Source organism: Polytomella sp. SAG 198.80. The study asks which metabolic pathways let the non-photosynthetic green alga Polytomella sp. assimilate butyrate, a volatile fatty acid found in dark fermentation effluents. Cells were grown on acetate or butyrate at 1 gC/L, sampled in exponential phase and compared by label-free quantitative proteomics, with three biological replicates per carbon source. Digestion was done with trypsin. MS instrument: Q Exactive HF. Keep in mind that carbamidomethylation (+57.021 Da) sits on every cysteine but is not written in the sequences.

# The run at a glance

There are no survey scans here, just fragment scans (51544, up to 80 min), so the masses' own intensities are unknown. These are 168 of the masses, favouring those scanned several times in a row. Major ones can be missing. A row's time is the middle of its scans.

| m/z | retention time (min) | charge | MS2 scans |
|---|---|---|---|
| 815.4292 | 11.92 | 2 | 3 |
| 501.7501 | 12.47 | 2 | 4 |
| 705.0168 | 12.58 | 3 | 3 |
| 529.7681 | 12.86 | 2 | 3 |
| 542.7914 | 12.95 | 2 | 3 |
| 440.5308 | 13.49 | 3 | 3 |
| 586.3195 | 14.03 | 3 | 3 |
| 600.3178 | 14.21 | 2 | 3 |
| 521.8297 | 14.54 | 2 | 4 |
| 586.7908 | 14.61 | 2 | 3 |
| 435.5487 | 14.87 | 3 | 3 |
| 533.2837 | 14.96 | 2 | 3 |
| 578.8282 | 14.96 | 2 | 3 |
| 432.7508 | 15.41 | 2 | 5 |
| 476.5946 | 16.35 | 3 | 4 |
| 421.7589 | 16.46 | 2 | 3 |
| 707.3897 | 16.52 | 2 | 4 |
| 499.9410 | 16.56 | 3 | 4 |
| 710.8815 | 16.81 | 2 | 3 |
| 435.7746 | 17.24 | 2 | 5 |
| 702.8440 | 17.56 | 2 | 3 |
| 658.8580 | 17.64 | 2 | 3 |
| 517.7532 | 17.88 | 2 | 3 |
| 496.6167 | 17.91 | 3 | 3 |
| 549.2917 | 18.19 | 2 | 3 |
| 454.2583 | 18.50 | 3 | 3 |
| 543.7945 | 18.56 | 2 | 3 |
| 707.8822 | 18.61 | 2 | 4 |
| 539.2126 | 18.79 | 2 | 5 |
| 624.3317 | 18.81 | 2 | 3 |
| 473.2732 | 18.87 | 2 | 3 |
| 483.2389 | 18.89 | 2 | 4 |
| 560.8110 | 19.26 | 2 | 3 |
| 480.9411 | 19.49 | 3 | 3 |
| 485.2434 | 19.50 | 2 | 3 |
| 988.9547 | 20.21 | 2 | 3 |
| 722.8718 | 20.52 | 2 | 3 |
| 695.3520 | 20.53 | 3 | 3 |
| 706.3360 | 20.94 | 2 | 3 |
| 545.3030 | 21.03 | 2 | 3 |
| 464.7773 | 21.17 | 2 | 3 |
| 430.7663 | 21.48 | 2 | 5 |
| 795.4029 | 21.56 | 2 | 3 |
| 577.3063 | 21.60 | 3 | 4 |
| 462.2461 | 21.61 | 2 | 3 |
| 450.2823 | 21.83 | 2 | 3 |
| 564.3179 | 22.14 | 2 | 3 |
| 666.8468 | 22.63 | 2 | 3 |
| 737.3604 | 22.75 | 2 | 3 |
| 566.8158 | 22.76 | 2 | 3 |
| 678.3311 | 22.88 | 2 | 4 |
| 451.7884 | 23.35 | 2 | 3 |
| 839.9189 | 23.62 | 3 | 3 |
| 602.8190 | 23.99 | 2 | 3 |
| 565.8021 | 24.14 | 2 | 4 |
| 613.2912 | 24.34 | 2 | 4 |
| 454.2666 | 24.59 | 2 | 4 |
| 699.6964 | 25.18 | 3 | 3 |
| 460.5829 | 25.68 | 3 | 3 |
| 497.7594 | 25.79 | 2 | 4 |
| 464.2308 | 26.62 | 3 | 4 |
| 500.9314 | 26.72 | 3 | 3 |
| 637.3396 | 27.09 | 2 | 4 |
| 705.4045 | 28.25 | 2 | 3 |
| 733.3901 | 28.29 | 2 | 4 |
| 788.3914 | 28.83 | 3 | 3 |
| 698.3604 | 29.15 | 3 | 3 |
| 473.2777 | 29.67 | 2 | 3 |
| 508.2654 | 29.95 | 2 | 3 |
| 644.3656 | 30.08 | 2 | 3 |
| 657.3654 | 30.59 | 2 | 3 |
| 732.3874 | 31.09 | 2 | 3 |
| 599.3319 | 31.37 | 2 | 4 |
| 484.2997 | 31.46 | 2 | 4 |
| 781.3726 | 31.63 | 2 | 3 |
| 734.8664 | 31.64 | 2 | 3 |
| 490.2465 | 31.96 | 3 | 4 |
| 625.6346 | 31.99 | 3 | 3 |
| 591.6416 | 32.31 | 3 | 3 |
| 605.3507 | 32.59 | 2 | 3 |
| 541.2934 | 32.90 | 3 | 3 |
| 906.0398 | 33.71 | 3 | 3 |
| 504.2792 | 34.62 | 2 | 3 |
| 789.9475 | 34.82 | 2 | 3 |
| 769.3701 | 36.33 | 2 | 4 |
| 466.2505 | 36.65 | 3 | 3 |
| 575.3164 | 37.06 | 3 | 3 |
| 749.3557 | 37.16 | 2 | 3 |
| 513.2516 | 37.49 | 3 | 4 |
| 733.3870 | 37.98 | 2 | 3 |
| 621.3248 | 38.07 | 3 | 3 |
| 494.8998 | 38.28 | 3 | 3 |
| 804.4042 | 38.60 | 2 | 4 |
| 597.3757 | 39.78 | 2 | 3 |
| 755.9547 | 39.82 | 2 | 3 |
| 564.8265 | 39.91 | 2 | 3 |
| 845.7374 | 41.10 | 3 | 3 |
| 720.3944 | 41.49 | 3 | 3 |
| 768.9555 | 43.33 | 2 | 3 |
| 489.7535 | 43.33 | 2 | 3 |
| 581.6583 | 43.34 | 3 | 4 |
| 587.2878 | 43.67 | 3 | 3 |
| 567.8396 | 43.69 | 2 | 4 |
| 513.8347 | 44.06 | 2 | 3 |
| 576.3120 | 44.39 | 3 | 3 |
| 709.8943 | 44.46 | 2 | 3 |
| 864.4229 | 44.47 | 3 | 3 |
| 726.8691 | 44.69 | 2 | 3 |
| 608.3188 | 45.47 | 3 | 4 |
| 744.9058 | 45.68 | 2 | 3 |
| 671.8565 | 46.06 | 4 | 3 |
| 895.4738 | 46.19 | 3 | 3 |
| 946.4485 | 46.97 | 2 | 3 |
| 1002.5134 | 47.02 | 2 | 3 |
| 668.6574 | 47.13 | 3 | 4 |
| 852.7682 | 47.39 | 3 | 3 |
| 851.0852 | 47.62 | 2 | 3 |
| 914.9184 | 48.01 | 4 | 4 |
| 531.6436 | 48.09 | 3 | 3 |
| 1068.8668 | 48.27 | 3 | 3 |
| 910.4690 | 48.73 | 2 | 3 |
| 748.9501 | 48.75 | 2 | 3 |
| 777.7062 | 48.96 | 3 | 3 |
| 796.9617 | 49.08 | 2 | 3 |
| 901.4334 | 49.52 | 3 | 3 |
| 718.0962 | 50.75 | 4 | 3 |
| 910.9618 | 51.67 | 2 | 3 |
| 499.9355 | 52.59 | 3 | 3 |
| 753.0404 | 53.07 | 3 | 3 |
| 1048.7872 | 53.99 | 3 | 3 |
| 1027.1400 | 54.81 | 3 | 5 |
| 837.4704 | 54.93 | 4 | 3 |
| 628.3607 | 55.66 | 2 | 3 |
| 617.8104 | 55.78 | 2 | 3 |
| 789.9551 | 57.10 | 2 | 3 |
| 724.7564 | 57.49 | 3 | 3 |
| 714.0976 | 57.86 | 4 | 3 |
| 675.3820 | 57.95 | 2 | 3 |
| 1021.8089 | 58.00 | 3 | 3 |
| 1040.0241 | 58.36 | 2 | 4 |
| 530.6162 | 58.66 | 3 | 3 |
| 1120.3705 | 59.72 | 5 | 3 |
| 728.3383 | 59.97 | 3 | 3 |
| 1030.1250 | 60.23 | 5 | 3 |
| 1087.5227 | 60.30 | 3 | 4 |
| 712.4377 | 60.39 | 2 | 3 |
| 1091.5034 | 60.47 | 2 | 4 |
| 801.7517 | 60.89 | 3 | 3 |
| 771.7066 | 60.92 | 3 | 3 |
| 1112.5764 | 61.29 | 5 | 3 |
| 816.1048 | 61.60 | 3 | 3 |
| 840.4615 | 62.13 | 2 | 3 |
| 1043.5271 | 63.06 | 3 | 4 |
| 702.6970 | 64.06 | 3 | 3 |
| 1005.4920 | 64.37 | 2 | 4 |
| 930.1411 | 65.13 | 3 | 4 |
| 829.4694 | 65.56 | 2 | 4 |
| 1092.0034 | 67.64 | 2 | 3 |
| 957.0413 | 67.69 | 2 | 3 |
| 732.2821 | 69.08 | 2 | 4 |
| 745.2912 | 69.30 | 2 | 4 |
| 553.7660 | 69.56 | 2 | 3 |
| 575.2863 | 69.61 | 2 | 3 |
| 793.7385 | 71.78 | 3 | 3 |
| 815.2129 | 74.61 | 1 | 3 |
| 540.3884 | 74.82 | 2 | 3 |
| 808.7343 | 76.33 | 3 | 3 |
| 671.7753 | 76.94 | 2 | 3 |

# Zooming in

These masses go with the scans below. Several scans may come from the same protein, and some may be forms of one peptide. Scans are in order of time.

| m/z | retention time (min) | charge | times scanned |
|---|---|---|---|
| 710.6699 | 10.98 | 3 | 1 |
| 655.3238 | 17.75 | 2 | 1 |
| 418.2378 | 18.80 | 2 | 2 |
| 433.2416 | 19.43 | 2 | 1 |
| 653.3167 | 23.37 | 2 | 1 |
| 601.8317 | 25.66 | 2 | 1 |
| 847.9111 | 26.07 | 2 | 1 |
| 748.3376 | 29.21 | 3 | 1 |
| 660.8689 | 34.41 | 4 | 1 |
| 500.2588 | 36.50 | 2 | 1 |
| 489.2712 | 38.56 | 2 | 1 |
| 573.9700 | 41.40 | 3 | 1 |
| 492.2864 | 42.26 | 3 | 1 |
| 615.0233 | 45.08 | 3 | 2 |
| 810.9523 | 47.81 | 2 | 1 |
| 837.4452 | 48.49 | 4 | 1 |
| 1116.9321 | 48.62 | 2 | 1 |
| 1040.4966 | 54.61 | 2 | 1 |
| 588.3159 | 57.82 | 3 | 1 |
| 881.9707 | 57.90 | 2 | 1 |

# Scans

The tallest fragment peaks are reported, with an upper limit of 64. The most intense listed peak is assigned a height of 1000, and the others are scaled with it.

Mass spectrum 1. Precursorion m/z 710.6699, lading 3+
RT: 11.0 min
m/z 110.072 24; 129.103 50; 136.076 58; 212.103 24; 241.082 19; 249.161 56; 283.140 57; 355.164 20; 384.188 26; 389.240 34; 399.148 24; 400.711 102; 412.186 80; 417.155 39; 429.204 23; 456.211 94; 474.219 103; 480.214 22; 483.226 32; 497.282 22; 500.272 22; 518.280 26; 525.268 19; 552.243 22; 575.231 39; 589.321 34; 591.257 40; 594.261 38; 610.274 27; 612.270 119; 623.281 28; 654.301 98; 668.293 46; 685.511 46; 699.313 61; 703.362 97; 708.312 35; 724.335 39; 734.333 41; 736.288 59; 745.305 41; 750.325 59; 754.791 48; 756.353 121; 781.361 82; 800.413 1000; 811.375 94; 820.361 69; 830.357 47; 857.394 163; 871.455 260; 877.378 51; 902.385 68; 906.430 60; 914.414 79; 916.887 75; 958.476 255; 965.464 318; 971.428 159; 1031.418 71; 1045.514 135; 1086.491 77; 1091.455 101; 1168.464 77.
Matches:
- KDETPGQTGGNSSAPNAEIEK, 99%
Source protein: Uncharacterized protein (PPAR00522_LOCUS16800, A0A7S0V9C7, Polytomella parva)
Assignments:
mz,ion
389.24,y3
518.28,y4
589.32,y5
703.36,y6
800.41,y7
400.71,y7 2+
871.46,y8
958.48,y9
1045.51,y10
474.22,b4
756.35,b7
857.39,b8
429.20,b8 2+
914.41,b9
971.43,b10
129.10,y1-H2O
500.27,y4-H2O
355.16,b3-H2O
456.21,b4-H2O
610.27,b6-H2O
212.10,internal-PN
283.14,internal-PGQ
384.19,internal-TPGQ
525.27,internal-PNAEI

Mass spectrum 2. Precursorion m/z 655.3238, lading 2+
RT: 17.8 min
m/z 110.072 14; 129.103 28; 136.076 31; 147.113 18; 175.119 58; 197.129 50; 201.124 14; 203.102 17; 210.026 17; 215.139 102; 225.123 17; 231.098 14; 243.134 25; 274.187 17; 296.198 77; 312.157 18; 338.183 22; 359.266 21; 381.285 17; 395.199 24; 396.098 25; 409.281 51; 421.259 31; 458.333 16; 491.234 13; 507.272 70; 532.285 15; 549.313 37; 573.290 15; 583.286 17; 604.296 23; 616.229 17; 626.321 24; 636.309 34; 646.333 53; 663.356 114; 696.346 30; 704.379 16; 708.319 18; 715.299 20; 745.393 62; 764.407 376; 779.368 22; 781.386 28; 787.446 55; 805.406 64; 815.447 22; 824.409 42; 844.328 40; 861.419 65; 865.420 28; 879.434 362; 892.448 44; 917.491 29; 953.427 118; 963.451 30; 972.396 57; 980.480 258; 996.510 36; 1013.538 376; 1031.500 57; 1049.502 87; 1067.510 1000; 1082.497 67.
Matches:
- ELSTDTNQFVR, 99%
Source protein: TOG domain-containing protein (PPAR00522_LOCUS3830, A0A7S0Y9B7, Polytomella parva)
Assignments:
mz,ion
175.12,y1
274.19,y2
421.26,y3
549.31,y4
663.36,y5
764.41,y6
879.43,y7
980.48,y8
1067.51,y9
243.13,b2
532.29,y4-NH3
646.33,y5-NH3
861.42,y7-H2O
963.45,y8-NH3
1049.50,y9-H2O
225.12,b2-H2O
312.16,b3-H2O
215.14,a2
201.12,internal-LS

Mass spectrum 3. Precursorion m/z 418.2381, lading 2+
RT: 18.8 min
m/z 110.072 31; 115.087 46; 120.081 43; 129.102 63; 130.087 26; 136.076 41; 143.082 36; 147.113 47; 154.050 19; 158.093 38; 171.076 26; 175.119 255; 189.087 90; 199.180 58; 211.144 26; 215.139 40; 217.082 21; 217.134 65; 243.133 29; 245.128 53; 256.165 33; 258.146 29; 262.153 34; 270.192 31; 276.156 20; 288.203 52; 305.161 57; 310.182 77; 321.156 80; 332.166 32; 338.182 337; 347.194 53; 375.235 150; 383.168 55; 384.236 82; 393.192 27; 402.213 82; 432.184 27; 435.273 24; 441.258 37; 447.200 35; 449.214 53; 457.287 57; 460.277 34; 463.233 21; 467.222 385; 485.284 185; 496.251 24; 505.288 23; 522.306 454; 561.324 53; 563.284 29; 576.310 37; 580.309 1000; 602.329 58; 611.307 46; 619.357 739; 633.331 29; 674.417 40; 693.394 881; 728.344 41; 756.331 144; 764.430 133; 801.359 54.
Matches:
- AALLEYR, 99%
Source protein: Suppressor of forked domain-containing protein (PPAR00522_LOCUS9007, A0A7S0UYL4, Polytomella parva)
Assignments:
mz,ion
175.12,y1
338.18,y2
467.22,y3
580.31,y4
693.39,y5
764.43,y6
143.08,b2
256.17,b3
158.09,y1-NH3
321.16,y2-NH3
449.21,y3-H2O
563.28,y4-NH3
115.09,a2
215.14,internal-LE-CO
243.13,internal-LE
136.08,Y immonium

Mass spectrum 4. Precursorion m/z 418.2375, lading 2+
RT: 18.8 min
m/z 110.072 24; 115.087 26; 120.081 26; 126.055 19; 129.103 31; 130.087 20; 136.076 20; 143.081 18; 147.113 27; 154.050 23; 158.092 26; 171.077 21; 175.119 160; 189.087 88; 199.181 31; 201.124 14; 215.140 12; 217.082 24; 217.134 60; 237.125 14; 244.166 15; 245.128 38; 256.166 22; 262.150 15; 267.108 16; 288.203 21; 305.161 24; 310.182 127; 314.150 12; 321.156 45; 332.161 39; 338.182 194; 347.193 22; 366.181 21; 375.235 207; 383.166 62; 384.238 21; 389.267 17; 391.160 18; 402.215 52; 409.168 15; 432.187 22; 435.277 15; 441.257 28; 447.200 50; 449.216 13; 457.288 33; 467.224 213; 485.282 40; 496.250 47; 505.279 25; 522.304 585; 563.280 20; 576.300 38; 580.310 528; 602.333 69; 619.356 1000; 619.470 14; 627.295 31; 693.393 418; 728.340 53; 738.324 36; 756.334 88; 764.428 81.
Same precursor as scan 3 and at about the same time. Recurring here: scan 3's b2, b3, y1, y2, y3, y4, y5 and y6.
Matches:
- AALLEYR, 99%
Source protein: Suppressor of forked domain-containing protein (PPAR00522_LOCUS9007, A0A7S0UYL4, Polytomella parva)
Assignments:
mz,ion
175.12,y1
338.18,y2
467.22,y3
580.31,y4
693.39,y5
764.43,y6
143.08,b2
256.17,b3
158.09,y1-NH3
321.16,y2-NH3
449.22,y3-H2O
563.28,y4-NH3
115.09,a2
136.08,Y immonium

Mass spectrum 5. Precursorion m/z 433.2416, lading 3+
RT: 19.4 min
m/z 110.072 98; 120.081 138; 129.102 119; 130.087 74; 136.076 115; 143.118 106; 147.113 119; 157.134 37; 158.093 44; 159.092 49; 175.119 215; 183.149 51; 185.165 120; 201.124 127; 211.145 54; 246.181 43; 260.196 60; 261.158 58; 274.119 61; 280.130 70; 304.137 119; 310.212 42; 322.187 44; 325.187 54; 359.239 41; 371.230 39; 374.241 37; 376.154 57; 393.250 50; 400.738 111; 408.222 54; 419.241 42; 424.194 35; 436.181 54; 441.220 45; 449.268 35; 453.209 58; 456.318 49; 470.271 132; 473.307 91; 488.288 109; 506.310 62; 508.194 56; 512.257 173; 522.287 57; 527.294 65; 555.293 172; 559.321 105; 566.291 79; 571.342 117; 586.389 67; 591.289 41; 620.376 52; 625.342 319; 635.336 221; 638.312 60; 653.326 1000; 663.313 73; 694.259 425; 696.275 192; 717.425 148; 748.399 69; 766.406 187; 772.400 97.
Matches: unidentified

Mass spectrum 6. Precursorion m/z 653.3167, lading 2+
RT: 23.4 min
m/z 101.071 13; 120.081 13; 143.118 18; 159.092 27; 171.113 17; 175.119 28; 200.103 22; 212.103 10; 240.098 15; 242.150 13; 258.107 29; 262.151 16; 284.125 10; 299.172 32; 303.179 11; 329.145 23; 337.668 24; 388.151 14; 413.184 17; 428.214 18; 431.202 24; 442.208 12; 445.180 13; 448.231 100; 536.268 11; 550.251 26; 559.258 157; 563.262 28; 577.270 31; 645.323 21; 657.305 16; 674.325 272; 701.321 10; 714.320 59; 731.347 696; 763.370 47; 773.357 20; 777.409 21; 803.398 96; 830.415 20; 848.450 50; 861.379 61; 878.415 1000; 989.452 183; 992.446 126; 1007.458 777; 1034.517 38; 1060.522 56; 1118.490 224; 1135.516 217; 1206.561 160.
Matches:
- VAQEFGPEWSR, 99%
Source protein: TOG domain-containing protein (PPAR00522_LOCUS3830, A0A7S0Y9B7, Polytomella parva)
Assignments:
mz,ion
175.12,y1
262.15,y2
448.23,y3
577.27,y4
674.33,y5
337.67,y5 2+
731.35,y6
878.42,y7
1007.46,y8
1135.52,y9
1206.56,y10
171.11,b2
299.17,b3
428.21,b4
431.20,y3-NH3
559.26,y4-H2O
657.31,y5-NH3
714.32,y6-NH3
989.45,y8-H2O
1118.49,y9-NH3
143.12,a2
200.10,internal-AQ
240.10,internal-QE-H2O
258.11,internal-QE
284.13,internal-GPE
329.15,internal-AQE
413.18,internal-PEW
101.07,Q immonium
120.08,F immonium
159.09,W immonium

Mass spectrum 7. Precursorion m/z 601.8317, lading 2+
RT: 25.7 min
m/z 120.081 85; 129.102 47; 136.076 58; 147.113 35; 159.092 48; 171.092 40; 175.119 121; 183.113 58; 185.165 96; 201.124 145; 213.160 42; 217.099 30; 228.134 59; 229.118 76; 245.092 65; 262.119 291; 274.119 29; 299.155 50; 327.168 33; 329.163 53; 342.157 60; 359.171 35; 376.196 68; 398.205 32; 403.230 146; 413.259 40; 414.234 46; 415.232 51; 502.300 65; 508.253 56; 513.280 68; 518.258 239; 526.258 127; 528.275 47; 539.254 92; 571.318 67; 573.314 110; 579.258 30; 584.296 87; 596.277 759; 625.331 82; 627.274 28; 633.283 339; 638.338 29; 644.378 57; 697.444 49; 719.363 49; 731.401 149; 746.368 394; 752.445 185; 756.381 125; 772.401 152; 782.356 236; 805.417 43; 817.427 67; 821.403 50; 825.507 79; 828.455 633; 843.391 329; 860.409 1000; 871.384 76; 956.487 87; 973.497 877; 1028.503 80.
Matches:
- FNLPSAAAQVGK, 99%
Source protein: Suppressor of forked domain-containing protein (PPAR00522_LOCUS9007, A0A7S0UYL4, Polytomella parva)
Assignments:
mz,ion
147.11,y1
502.30,y5
644.38,y7
731.40,y8
828.46,y9
262.12,b2
772.40,b8
129.10,y1-H2O
414.23,y4-NH3
245.09,b2-NH3
120.08,F immonium
Probable second peptide in the scan: EVINLDDVER, 2+, precursor 601.31. Ions: y1 175.12, b2 229.12, y3 403.23, y4 518.26, y5 633.28, y6 746.37, y7 860.41, y8 973.50

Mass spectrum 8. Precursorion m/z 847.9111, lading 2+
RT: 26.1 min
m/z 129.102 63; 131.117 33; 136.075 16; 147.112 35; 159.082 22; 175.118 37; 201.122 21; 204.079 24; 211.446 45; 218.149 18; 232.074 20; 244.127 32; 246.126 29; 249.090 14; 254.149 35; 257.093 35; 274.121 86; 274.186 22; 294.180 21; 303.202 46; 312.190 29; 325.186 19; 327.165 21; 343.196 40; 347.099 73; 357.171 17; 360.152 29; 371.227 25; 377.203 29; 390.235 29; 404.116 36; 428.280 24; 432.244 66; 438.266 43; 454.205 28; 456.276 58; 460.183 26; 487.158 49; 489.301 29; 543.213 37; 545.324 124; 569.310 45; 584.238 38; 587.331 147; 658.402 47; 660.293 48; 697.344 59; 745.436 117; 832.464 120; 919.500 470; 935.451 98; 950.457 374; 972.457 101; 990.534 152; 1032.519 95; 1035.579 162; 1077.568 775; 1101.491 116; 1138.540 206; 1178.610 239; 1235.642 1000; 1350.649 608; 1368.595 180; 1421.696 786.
Matches:
- ICADGTSASSSLLEGVK, 99%
Source protein: Probable methylthioribulose-1-phosphate dehydratase (PPAR00522_LOCUS7023, A0A7S0YHE9, Polytomella parva)
Assignments:
mz,ion
147.11,y1
303.20,y3
432.24,y4
545.32,y5
658.40,y6
745.44,y7
832.46,y8
919.50,y9
990.53,y10
1077.57,y11
1178.61,y12
1235.64,y13
1350.65,y14
1421.70,y15
274.12,b2
460.18,b4
129.10,y1-H2O
246.13,a2
201.12,internal-SL
204.08,internal-CA-CO
232.07,internal-CA
347.10,internal-CAD
404.12,internal-CADG

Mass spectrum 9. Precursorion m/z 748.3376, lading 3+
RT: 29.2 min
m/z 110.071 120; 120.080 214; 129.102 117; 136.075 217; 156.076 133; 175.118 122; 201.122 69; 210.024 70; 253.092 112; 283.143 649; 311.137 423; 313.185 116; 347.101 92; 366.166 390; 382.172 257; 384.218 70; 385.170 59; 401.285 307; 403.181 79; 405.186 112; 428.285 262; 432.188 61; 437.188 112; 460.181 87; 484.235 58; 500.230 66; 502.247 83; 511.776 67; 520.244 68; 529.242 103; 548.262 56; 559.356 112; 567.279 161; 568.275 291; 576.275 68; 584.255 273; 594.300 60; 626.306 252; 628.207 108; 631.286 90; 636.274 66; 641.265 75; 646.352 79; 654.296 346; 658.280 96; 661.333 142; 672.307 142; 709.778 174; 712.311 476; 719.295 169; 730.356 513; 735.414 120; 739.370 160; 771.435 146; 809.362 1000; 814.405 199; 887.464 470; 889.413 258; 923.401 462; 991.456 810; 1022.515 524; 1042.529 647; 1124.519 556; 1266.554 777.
Matches:
- FYALQALHTCDNPGAFSGHH, 90%
Source protein: TOG domain-containing protein (PPAR00522_LOCUS3830, A0A7S0Y9B7, Polytomella parva)
Assignments:
mz,ion
156.08,y1
437.19,y4
584.26,y5
712.31,y7
809.36,y8
405.19,y8 2+
923.40,y9
311.14,b2
382.17,b3
709.78,y13-H2O 2+
283.14,a2
313.19,internal-ALQ
110.07,H immonium
120.08,F immonium
136.08,Y immonium

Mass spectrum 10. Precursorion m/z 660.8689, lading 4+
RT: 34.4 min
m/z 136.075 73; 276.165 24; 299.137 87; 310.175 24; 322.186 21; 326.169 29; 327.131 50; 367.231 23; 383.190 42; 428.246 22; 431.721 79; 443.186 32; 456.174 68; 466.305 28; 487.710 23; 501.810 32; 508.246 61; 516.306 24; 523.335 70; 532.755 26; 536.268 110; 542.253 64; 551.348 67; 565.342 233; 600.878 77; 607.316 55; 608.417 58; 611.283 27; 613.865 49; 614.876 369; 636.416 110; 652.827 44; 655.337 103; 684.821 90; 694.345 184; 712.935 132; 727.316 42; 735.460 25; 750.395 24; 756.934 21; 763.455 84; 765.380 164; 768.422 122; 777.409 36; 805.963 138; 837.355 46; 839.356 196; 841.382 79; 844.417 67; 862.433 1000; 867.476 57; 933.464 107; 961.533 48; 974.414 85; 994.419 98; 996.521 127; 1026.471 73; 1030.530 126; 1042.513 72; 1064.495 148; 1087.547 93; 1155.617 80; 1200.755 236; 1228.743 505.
Matches:
- RPGNKPIPGLVVPVEGPAPASVGEFR, 99%
Source protein: Probable methylthioribulose-1-phosphate dehydratase (PPAR00522_LOCUS7023, A0A7S0YHE9, Polytomella parva)
Assignments:
mz,ion
322.19,y2
508.25,y4
607.32,y5
694.35,y6
765.38,y7
383.19,y7 2+
862.43,y8
431.72,y8 2+
933.46,y9
1030.53,y10
1087.55,y11
763.46,b7
565.34,b11 2+
1228.74,b12
614.88,b12 2+
712.94,b14 2+
805.96,b16 2+
844.42,y8-H2O
735.46,a7
1200.76,a12
326.17,internal-PVE
367.23,internal-PGLV

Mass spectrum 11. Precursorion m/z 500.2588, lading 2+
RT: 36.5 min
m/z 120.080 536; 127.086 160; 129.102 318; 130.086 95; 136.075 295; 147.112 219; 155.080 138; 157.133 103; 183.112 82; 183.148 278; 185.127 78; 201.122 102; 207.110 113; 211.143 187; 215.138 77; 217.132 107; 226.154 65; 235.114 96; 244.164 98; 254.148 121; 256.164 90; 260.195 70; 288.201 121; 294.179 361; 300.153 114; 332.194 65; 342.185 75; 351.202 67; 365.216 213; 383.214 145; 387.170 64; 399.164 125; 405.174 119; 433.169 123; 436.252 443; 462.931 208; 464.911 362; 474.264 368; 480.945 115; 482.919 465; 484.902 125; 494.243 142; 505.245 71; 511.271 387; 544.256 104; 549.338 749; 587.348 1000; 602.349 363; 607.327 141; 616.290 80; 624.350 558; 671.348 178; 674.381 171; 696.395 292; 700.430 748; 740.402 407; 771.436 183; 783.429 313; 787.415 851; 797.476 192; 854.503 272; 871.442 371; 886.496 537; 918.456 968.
Matches:
- ESSFLAAFK, 99%
Source protein: Suppressor of forked domain-containing protein (PPAR00522_LOCUS9007, A0A7S0UYL4, Polytomella parva)
Assignments:
mz,ion
147.11,y1
294.18,y2
365.22,y3
436.25,y4
549.34,y5
783.43,y7
129.10,y1-H2O
130.09,y1-NH3
383.21,y7-H2O 2+
433.17,b4-H2O
256.16,internal-LAA
332.19,internal-FLA
120.08,F immonium

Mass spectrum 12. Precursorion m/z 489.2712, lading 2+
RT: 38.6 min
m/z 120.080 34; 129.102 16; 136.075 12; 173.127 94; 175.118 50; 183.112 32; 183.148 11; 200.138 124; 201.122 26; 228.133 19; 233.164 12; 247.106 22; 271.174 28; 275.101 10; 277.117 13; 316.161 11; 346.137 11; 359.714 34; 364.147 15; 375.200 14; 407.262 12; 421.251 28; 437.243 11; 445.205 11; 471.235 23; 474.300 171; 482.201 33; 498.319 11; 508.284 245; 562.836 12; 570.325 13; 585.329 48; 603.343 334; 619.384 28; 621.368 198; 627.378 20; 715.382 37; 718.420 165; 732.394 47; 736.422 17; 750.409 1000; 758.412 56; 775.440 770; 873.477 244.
Matches:
- NLFESVLR, 99%
Source protein: Suppressor of forked domain-containing protein (PPAR00522_LOCUS9007, A0A7S0UYL4, Polytomella parva)
Assignments:
mz,ion
175.12,y1
474.30,y4
603.34,y5
750.41,y6
228.13,b2
375.20,b3
271.17,y2-NH3
585.33,y5-H2O
732.39,y6-H2O
200.14,a2
277.12,internal-FE
346.14,internal-FES-H2O
364.15,internal-FES
120.08,F immonium
Probable second peptide in the scan: SLGPLSFVR, 2+, precursor 488.28. Ions: b2 201.12, y3 421.25, y4 508.28, y5 621.37, y6 718.42, y7 775.44

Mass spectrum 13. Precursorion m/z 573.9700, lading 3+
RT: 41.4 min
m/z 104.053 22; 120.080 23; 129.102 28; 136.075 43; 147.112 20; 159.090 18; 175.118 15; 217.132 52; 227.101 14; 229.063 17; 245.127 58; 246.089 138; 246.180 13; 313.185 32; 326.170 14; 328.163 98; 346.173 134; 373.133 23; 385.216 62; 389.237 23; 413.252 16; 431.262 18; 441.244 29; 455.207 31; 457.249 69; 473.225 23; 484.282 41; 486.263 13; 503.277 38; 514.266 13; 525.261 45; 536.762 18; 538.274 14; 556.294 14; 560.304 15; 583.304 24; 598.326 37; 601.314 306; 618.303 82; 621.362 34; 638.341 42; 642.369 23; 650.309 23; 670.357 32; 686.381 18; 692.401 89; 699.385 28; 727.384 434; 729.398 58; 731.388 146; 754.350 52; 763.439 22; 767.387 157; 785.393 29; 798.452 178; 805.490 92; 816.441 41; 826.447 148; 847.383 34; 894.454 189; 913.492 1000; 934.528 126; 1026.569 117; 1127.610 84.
Matches:
- RLDVWGVYLDQEVK, 99%
Source protein: Suppressor of forked domain-containing protein (PPAR00522_LOCUS9007, A0A7S0UYL4, Polytomella parva)
Assignments:
mz,ion
147.11,y1
246.18,y2
503.28,y4
618.30,y5
731.39,y6
894.45,y7
385.22,b3
484.28,b4
670.36,b5
727.38,b6
826.45,b7
129.10,y1-H2O
486.26,b8-H2O 2+
642.37,a5
699.39,a6
798.45,a7
373.13,internal-DQE
136.08,Y immonium
159.09,W immonium

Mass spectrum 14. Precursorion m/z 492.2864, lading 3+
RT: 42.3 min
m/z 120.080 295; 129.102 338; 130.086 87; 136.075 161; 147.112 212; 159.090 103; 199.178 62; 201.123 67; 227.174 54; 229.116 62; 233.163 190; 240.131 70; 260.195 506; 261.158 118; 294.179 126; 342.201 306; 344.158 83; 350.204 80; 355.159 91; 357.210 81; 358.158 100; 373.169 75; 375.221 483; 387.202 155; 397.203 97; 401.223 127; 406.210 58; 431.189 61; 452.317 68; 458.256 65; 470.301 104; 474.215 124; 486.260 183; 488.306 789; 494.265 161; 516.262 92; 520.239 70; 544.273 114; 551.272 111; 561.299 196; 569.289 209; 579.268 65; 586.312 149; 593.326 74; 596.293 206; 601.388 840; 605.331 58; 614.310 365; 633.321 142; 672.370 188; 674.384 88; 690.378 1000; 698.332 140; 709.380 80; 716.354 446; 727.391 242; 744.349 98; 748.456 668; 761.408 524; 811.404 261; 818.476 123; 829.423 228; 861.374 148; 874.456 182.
Matches:
- IQKDELFILDLK, 99%
Source protein: Probable methylthioribulose-1-phosphate dehydratase (PPAR00522_LOCUS7023, A0A7S0YHE9, Polytomella parva)
Assignments:
mz,ion
147.11,y1
260.20,y2
375.22,y3
488.31,y4
601.39,y5
748.46,y6
614.31,b5
727.39,b6
874.46,b7
129.10,y1-H2O
130.09,y1-NH3
357.21,y3-H2O
709.38,b6-H2O
586.31,a5
199.18,internal-IL-CO
201.12,internal-LD-CO
227.17,internal-IL
229.12,internal-LD
233.16,internal-LF-CO
261.16,internal-LF
342.20,internal-ILD
355.16,internal-KDE-H2O
358.16,internal-DEL
373.17,internal-KDE
120.08,F immonium

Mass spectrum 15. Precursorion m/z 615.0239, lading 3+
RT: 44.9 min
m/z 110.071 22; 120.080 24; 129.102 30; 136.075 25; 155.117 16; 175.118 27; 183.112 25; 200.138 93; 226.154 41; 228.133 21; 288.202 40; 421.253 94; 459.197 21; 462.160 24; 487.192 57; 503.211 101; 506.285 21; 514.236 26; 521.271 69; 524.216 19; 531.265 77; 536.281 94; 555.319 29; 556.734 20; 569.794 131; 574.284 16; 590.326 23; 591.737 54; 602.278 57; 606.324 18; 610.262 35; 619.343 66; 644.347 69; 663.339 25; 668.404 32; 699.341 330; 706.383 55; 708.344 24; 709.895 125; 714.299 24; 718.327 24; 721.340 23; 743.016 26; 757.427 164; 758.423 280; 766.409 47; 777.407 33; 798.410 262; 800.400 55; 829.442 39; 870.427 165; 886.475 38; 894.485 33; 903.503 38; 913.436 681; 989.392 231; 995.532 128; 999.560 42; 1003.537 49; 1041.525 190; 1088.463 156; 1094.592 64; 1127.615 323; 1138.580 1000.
Matches:
- LLTPPQVVTHIIPCVR, 99%
Source protein: TOG domain-containing protein (PPAR00522_LOCUS3830, A0A7S0Y9B7, Polytomella parva)
Assignments:
mz,ion
175.12,y1
531.27,y4
644.35,y5
757.43,y6
894.49,y7
995.53,y8
1094.59,y9
709.90,y12 2+
758.42,y13 2+
514.24,y4-NH3
110.07,H immonium

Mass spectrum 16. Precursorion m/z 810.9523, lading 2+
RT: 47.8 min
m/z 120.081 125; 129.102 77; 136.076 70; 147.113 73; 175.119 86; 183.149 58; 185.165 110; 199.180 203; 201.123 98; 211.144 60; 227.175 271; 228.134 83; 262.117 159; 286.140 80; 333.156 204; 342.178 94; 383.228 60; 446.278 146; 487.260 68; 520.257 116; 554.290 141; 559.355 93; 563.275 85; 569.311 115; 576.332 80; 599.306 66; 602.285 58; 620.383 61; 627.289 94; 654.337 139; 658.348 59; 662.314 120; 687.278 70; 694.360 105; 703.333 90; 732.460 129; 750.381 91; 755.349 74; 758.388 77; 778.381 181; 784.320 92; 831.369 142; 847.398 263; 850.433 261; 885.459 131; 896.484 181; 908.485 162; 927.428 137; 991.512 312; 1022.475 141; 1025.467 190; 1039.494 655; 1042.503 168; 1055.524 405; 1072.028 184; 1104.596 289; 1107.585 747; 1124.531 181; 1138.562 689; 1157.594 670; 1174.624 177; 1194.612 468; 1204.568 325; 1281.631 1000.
Matches:
- LLLSSPNSSYLWIK, 99%
Source protein: Suppressor of forked domain-containing protein (PPAR00522_LOCUS9007, A0A7S0UYL4, Polytomella parva)
Assignments:
mz,ion
147.11,y1
446.28,y3
559.36,y4
896.48,y7
1107.59,y9
554.29,y9 2+
1194.61,y10
1281.63,y11
227.18,b2
129.10,y1-H2O
199.18,a2
662.31,internal-PNSSYL
136.08,Y immonium

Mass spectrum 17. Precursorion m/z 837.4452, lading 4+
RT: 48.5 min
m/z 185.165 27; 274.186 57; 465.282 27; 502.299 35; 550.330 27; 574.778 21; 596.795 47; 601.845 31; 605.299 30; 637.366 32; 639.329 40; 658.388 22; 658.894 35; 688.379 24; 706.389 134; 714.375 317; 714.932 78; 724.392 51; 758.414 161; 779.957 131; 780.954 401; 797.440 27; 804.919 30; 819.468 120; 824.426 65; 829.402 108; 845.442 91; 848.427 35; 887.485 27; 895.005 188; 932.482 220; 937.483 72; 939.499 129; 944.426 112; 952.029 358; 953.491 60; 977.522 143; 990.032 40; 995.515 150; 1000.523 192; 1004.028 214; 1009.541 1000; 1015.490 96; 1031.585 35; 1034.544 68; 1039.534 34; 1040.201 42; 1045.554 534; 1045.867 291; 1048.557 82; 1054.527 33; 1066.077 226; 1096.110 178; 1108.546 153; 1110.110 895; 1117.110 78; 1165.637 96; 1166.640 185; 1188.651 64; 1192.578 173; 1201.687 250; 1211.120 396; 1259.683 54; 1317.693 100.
Matches:
- VISLVDRPVADSVIRPCLVELADDPDIDVR, 90%
Source protein: TOG domain-containing protein (PPAR00522_LOCUS3830, A0A7S0Y9B7, Polytomella parva)
Assignments:
mz,ion
274.19,y2
502.30,y4
714.38,y6
829.40,y7
944.43,y8
1110.11,b20 2+
1166.64,b21 2+
1259.68,b23 2+
1039.53,y18-NH3 2+
185.17,a2

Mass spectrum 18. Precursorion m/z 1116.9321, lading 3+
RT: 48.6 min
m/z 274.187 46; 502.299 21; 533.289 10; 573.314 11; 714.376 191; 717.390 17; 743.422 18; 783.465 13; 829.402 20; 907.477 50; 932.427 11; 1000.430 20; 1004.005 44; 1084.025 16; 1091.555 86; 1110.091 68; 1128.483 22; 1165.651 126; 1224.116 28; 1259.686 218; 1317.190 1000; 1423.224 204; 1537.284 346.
Matches:
- VISLVDRPVADSVIRPCLVELADDPDIDVR with an M+2 precursor, 60%
- another sequence or form, 40%
Source protein: TOG domain-containing protein (PPAR00522_LOCUS3830, A0A7S0Y9B7, Polytomella parva), if the peptide is right
Assignments:
mz,ion
274.19,y2
502.30,y4
714.38,y6
829.40,y7
1091.56,y19 2+
783.47,b7
1165.65,b11
1110.09,b20 2+
1259.69,b23 2+
1317.19,b24 2+
1423.22,b26 2+
1537.28,b28 2+

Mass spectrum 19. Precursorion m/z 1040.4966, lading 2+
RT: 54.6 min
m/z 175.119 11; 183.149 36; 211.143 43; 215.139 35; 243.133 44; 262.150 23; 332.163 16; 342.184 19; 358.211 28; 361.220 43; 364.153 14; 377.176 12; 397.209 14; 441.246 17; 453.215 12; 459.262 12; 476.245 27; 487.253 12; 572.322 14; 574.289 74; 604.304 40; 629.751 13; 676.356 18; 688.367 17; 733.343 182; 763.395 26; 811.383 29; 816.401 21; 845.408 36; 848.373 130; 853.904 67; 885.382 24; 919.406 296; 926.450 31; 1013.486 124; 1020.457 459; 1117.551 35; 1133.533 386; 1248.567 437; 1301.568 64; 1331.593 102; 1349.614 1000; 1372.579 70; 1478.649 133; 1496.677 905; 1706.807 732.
Matches:
- ELMPLFTDLTADEQDSVR, 99%
Source protein: TOG domain-containing protein (PPAR00522_LOCUS3830, A0A7S0Y9B7, Polytomella parva)
Assignments:
mz,ion
175.12,y1
361.22,y3
476.25,y4
604.30,y5
733.34,y6
848.37,y7
919.41,y8
1020.46,y9
1133.53,y10
1248.57,y11
1349.61,y12
1496.68,y13
1706.81,y15
853.90,y15 2+
243.13,b2
1331.59,y12-H2O
845.41,y15-NH3 2+
453.22,b4-H2O
215.14,a2
183.15,internal-PL-CO
211.14,internal-PL
342.18,internal-LMP
358.21,internal-PLF
459.26,internal-PLFT
574.29,internal-PLFTD

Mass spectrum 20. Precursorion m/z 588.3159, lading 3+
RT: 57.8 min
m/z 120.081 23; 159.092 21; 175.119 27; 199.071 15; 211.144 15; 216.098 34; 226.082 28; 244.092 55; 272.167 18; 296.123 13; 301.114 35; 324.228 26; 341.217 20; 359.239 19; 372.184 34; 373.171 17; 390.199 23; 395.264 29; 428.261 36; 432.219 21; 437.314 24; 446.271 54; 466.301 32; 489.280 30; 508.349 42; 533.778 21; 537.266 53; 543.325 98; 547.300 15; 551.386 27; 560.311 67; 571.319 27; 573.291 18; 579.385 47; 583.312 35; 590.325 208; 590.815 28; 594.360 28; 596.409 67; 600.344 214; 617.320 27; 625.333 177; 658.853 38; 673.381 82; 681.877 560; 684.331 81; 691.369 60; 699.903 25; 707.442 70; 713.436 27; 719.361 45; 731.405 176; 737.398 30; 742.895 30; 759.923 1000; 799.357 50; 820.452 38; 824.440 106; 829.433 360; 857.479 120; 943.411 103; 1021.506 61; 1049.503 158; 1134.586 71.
Matches:
- IPLLAAQLGSDFFQDK, 90%
Source protein: TOG domain-containing protein (PPAR00522_LOCUS3830, A0A7S0Y9B7, Polytomella parva)
Assignments:
mz,ion
390.20,y3
537.27,y4
684.33,y5
799.36,y6
943.41,y8
211.14,b2
324.23,b3
437.31,b4
508.35,b5
579.39,b6
707.44,b7
372.18,y3-H2O
373.17,y3-NH3
120.08,F immonium

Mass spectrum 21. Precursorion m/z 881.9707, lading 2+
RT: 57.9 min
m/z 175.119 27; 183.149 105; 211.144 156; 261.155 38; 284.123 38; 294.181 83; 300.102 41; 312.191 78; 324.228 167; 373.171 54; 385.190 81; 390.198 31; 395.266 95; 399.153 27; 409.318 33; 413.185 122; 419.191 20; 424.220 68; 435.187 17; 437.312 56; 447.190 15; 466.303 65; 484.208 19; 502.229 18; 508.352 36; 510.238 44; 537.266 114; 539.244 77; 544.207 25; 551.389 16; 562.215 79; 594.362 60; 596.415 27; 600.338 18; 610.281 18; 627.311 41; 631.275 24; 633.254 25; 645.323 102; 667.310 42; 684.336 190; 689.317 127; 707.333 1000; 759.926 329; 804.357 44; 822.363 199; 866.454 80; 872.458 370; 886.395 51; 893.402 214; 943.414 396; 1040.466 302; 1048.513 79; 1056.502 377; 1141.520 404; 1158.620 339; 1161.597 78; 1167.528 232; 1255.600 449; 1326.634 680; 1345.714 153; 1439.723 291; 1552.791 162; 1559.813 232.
The same neutral mass as scan 20, in a different charge state and at about the same time. Shared peaks include scan 20's b2, b3, b4, b5, y3, y4, y5 and y8.
Matches:
- IPLLAAQLGSDFFQDK, 99%
Source protein: TOG domain-containing protein (PPAR00522_LOCUS3830, A0A7S0Y9B7, Polytomella parva)
Assignments:
mz,ion
390.20,y3
537.27,y4
684.34,y5
886.40,y7
943.41,y8
1056.50,y9
1255.60,y11
1326.63,y12
1439.72,y13
1552.79,y14
211.14,b2
324.23,b3
437.31,b4
508.35,b5
373.17,y3-NH3
667.31,y5-NH3
1167.53,y10-NH3
183.15,a2
409.32,a4
395.27,internal-PLLA
466.30,internal-PLLAA
594.36,internal-PLLAAQ

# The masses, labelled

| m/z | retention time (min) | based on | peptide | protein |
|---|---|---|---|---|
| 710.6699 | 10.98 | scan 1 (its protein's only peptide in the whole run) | KDETPGQTGGNSSAPNAEIEK | Uncharacterized protein (A0A7S0V9C7) (rests on one peptide) |
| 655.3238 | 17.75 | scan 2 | ELSTDTNQFVR | TOG domain-containing protein (A0A7S0Y9B7) |
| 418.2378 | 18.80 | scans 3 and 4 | AALLEYR | Suppressor of forked domain-containing protein (A0A7S0UYL4) |
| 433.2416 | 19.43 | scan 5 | no label | - |
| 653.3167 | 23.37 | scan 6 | VAQEFGPEWSR | TOG domain-containing protein (A0A7S0Y9B7) |
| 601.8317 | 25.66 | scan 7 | FNLPSAAAQVGK | Suppressor of forked domain-containing protein (A0A7S0UYL4) |
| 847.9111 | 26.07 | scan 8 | ICADGTSASSSLLEGVK | Probable methylthioribulose-1-phosphate dehydratase (A0A7S0YHE9) |
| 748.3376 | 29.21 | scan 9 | FYALQALHTCDNPGAFSGHH | TOG domain-containing protein (A0A7S0Y9B7) |
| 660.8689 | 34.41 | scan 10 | RPGNKPIPGLVVPVEGPAPASVGEFR | Probable methylthioribulose-1-phosphate dehydratase (A0A7S0YHE9) |
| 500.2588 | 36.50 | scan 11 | ESSFLAAFK | Suppressor of forked domain-containing protein (A0A7S0UYL4) |
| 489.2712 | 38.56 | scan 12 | NLFESVLR | Suppressor of forked domain-containing protein (A0A7S0UYL4) |
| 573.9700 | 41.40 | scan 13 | RLDVWGVYLDQEVK | Suppressor of forked domain-containing protein (A0A7S0UYL4) |
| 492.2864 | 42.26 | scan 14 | IQKDELFILDLK | Probable methylthioribulose-1-phosphate dehydratase (A0A7S0YHE9) |
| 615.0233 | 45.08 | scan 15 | LLTPPQVVTHIIPCVR | TOG domain-containing protein (A0A7S0Y9B7) |
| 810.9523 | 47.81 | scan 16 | LLLSSPNSSYLWIK | Suppressor of forked domain-containing protein (A0A7S0UYL4) |
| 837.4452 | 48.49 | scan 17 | VISLVDRPVADSVIRPCLVELADDPDIDVR | TOG domain-containing protein (A0A7S0Y9B7) |
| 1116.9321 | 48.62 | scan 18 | VISLVDRPVADSVIRPCLVELADDPDIDVR with an M+2 precursor (uncertain) | TOG domain-containing protein (A0A7S0Y9B7), if the peptide is right |
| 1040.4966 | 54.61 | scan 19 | ELMPLFTDLTADEQDSVR | TOG domain-containing protein (A0A7S0Y9B7) |
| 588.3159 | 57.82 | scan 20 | IPLLAAQLGSDFFQDK | TOG domain-containing protein (A0A7S0Y9B7) |
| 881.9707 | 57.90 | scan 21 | IPLLAAQLGSDFFQDK | TOG domain-containing protein (A0A7S0Y9B7) |

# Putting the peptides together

- Scans 2, 6, 9, 15, 17, 19, 20 and 21: 7 peptides of TOG domain-containing protein (PPAR00522_LOCUS3830, A0A7S0Y9B7, Polytomella parva). These scans cover residues 205-222, 313-339, 424-439, 466-476 and 544-593 of its 593 residues. Scan 18 may belong here too.
- Scans 3, 4, 7, 11, 12, 13 and 16: 6 peptides of Suppressor of forked domain-containing protein (PPAR00522_LOCUS9007, A0A7S0UYL4, Polytomella parva). These scans cover residues 232-245, 346-354, 376-387, 439-445, 454-461 and 466-479 of its 553 residues.
- Scans 8, 10 and 14: 3 peptides of Probable methylthioribulose-1-phosphate dehydratase (PPAR00522_LOCUS7023, A0A7S0YHE9, Polytomella parva). These scans cover residues 52-63, 252-268 and 513-538 of its 548 residues.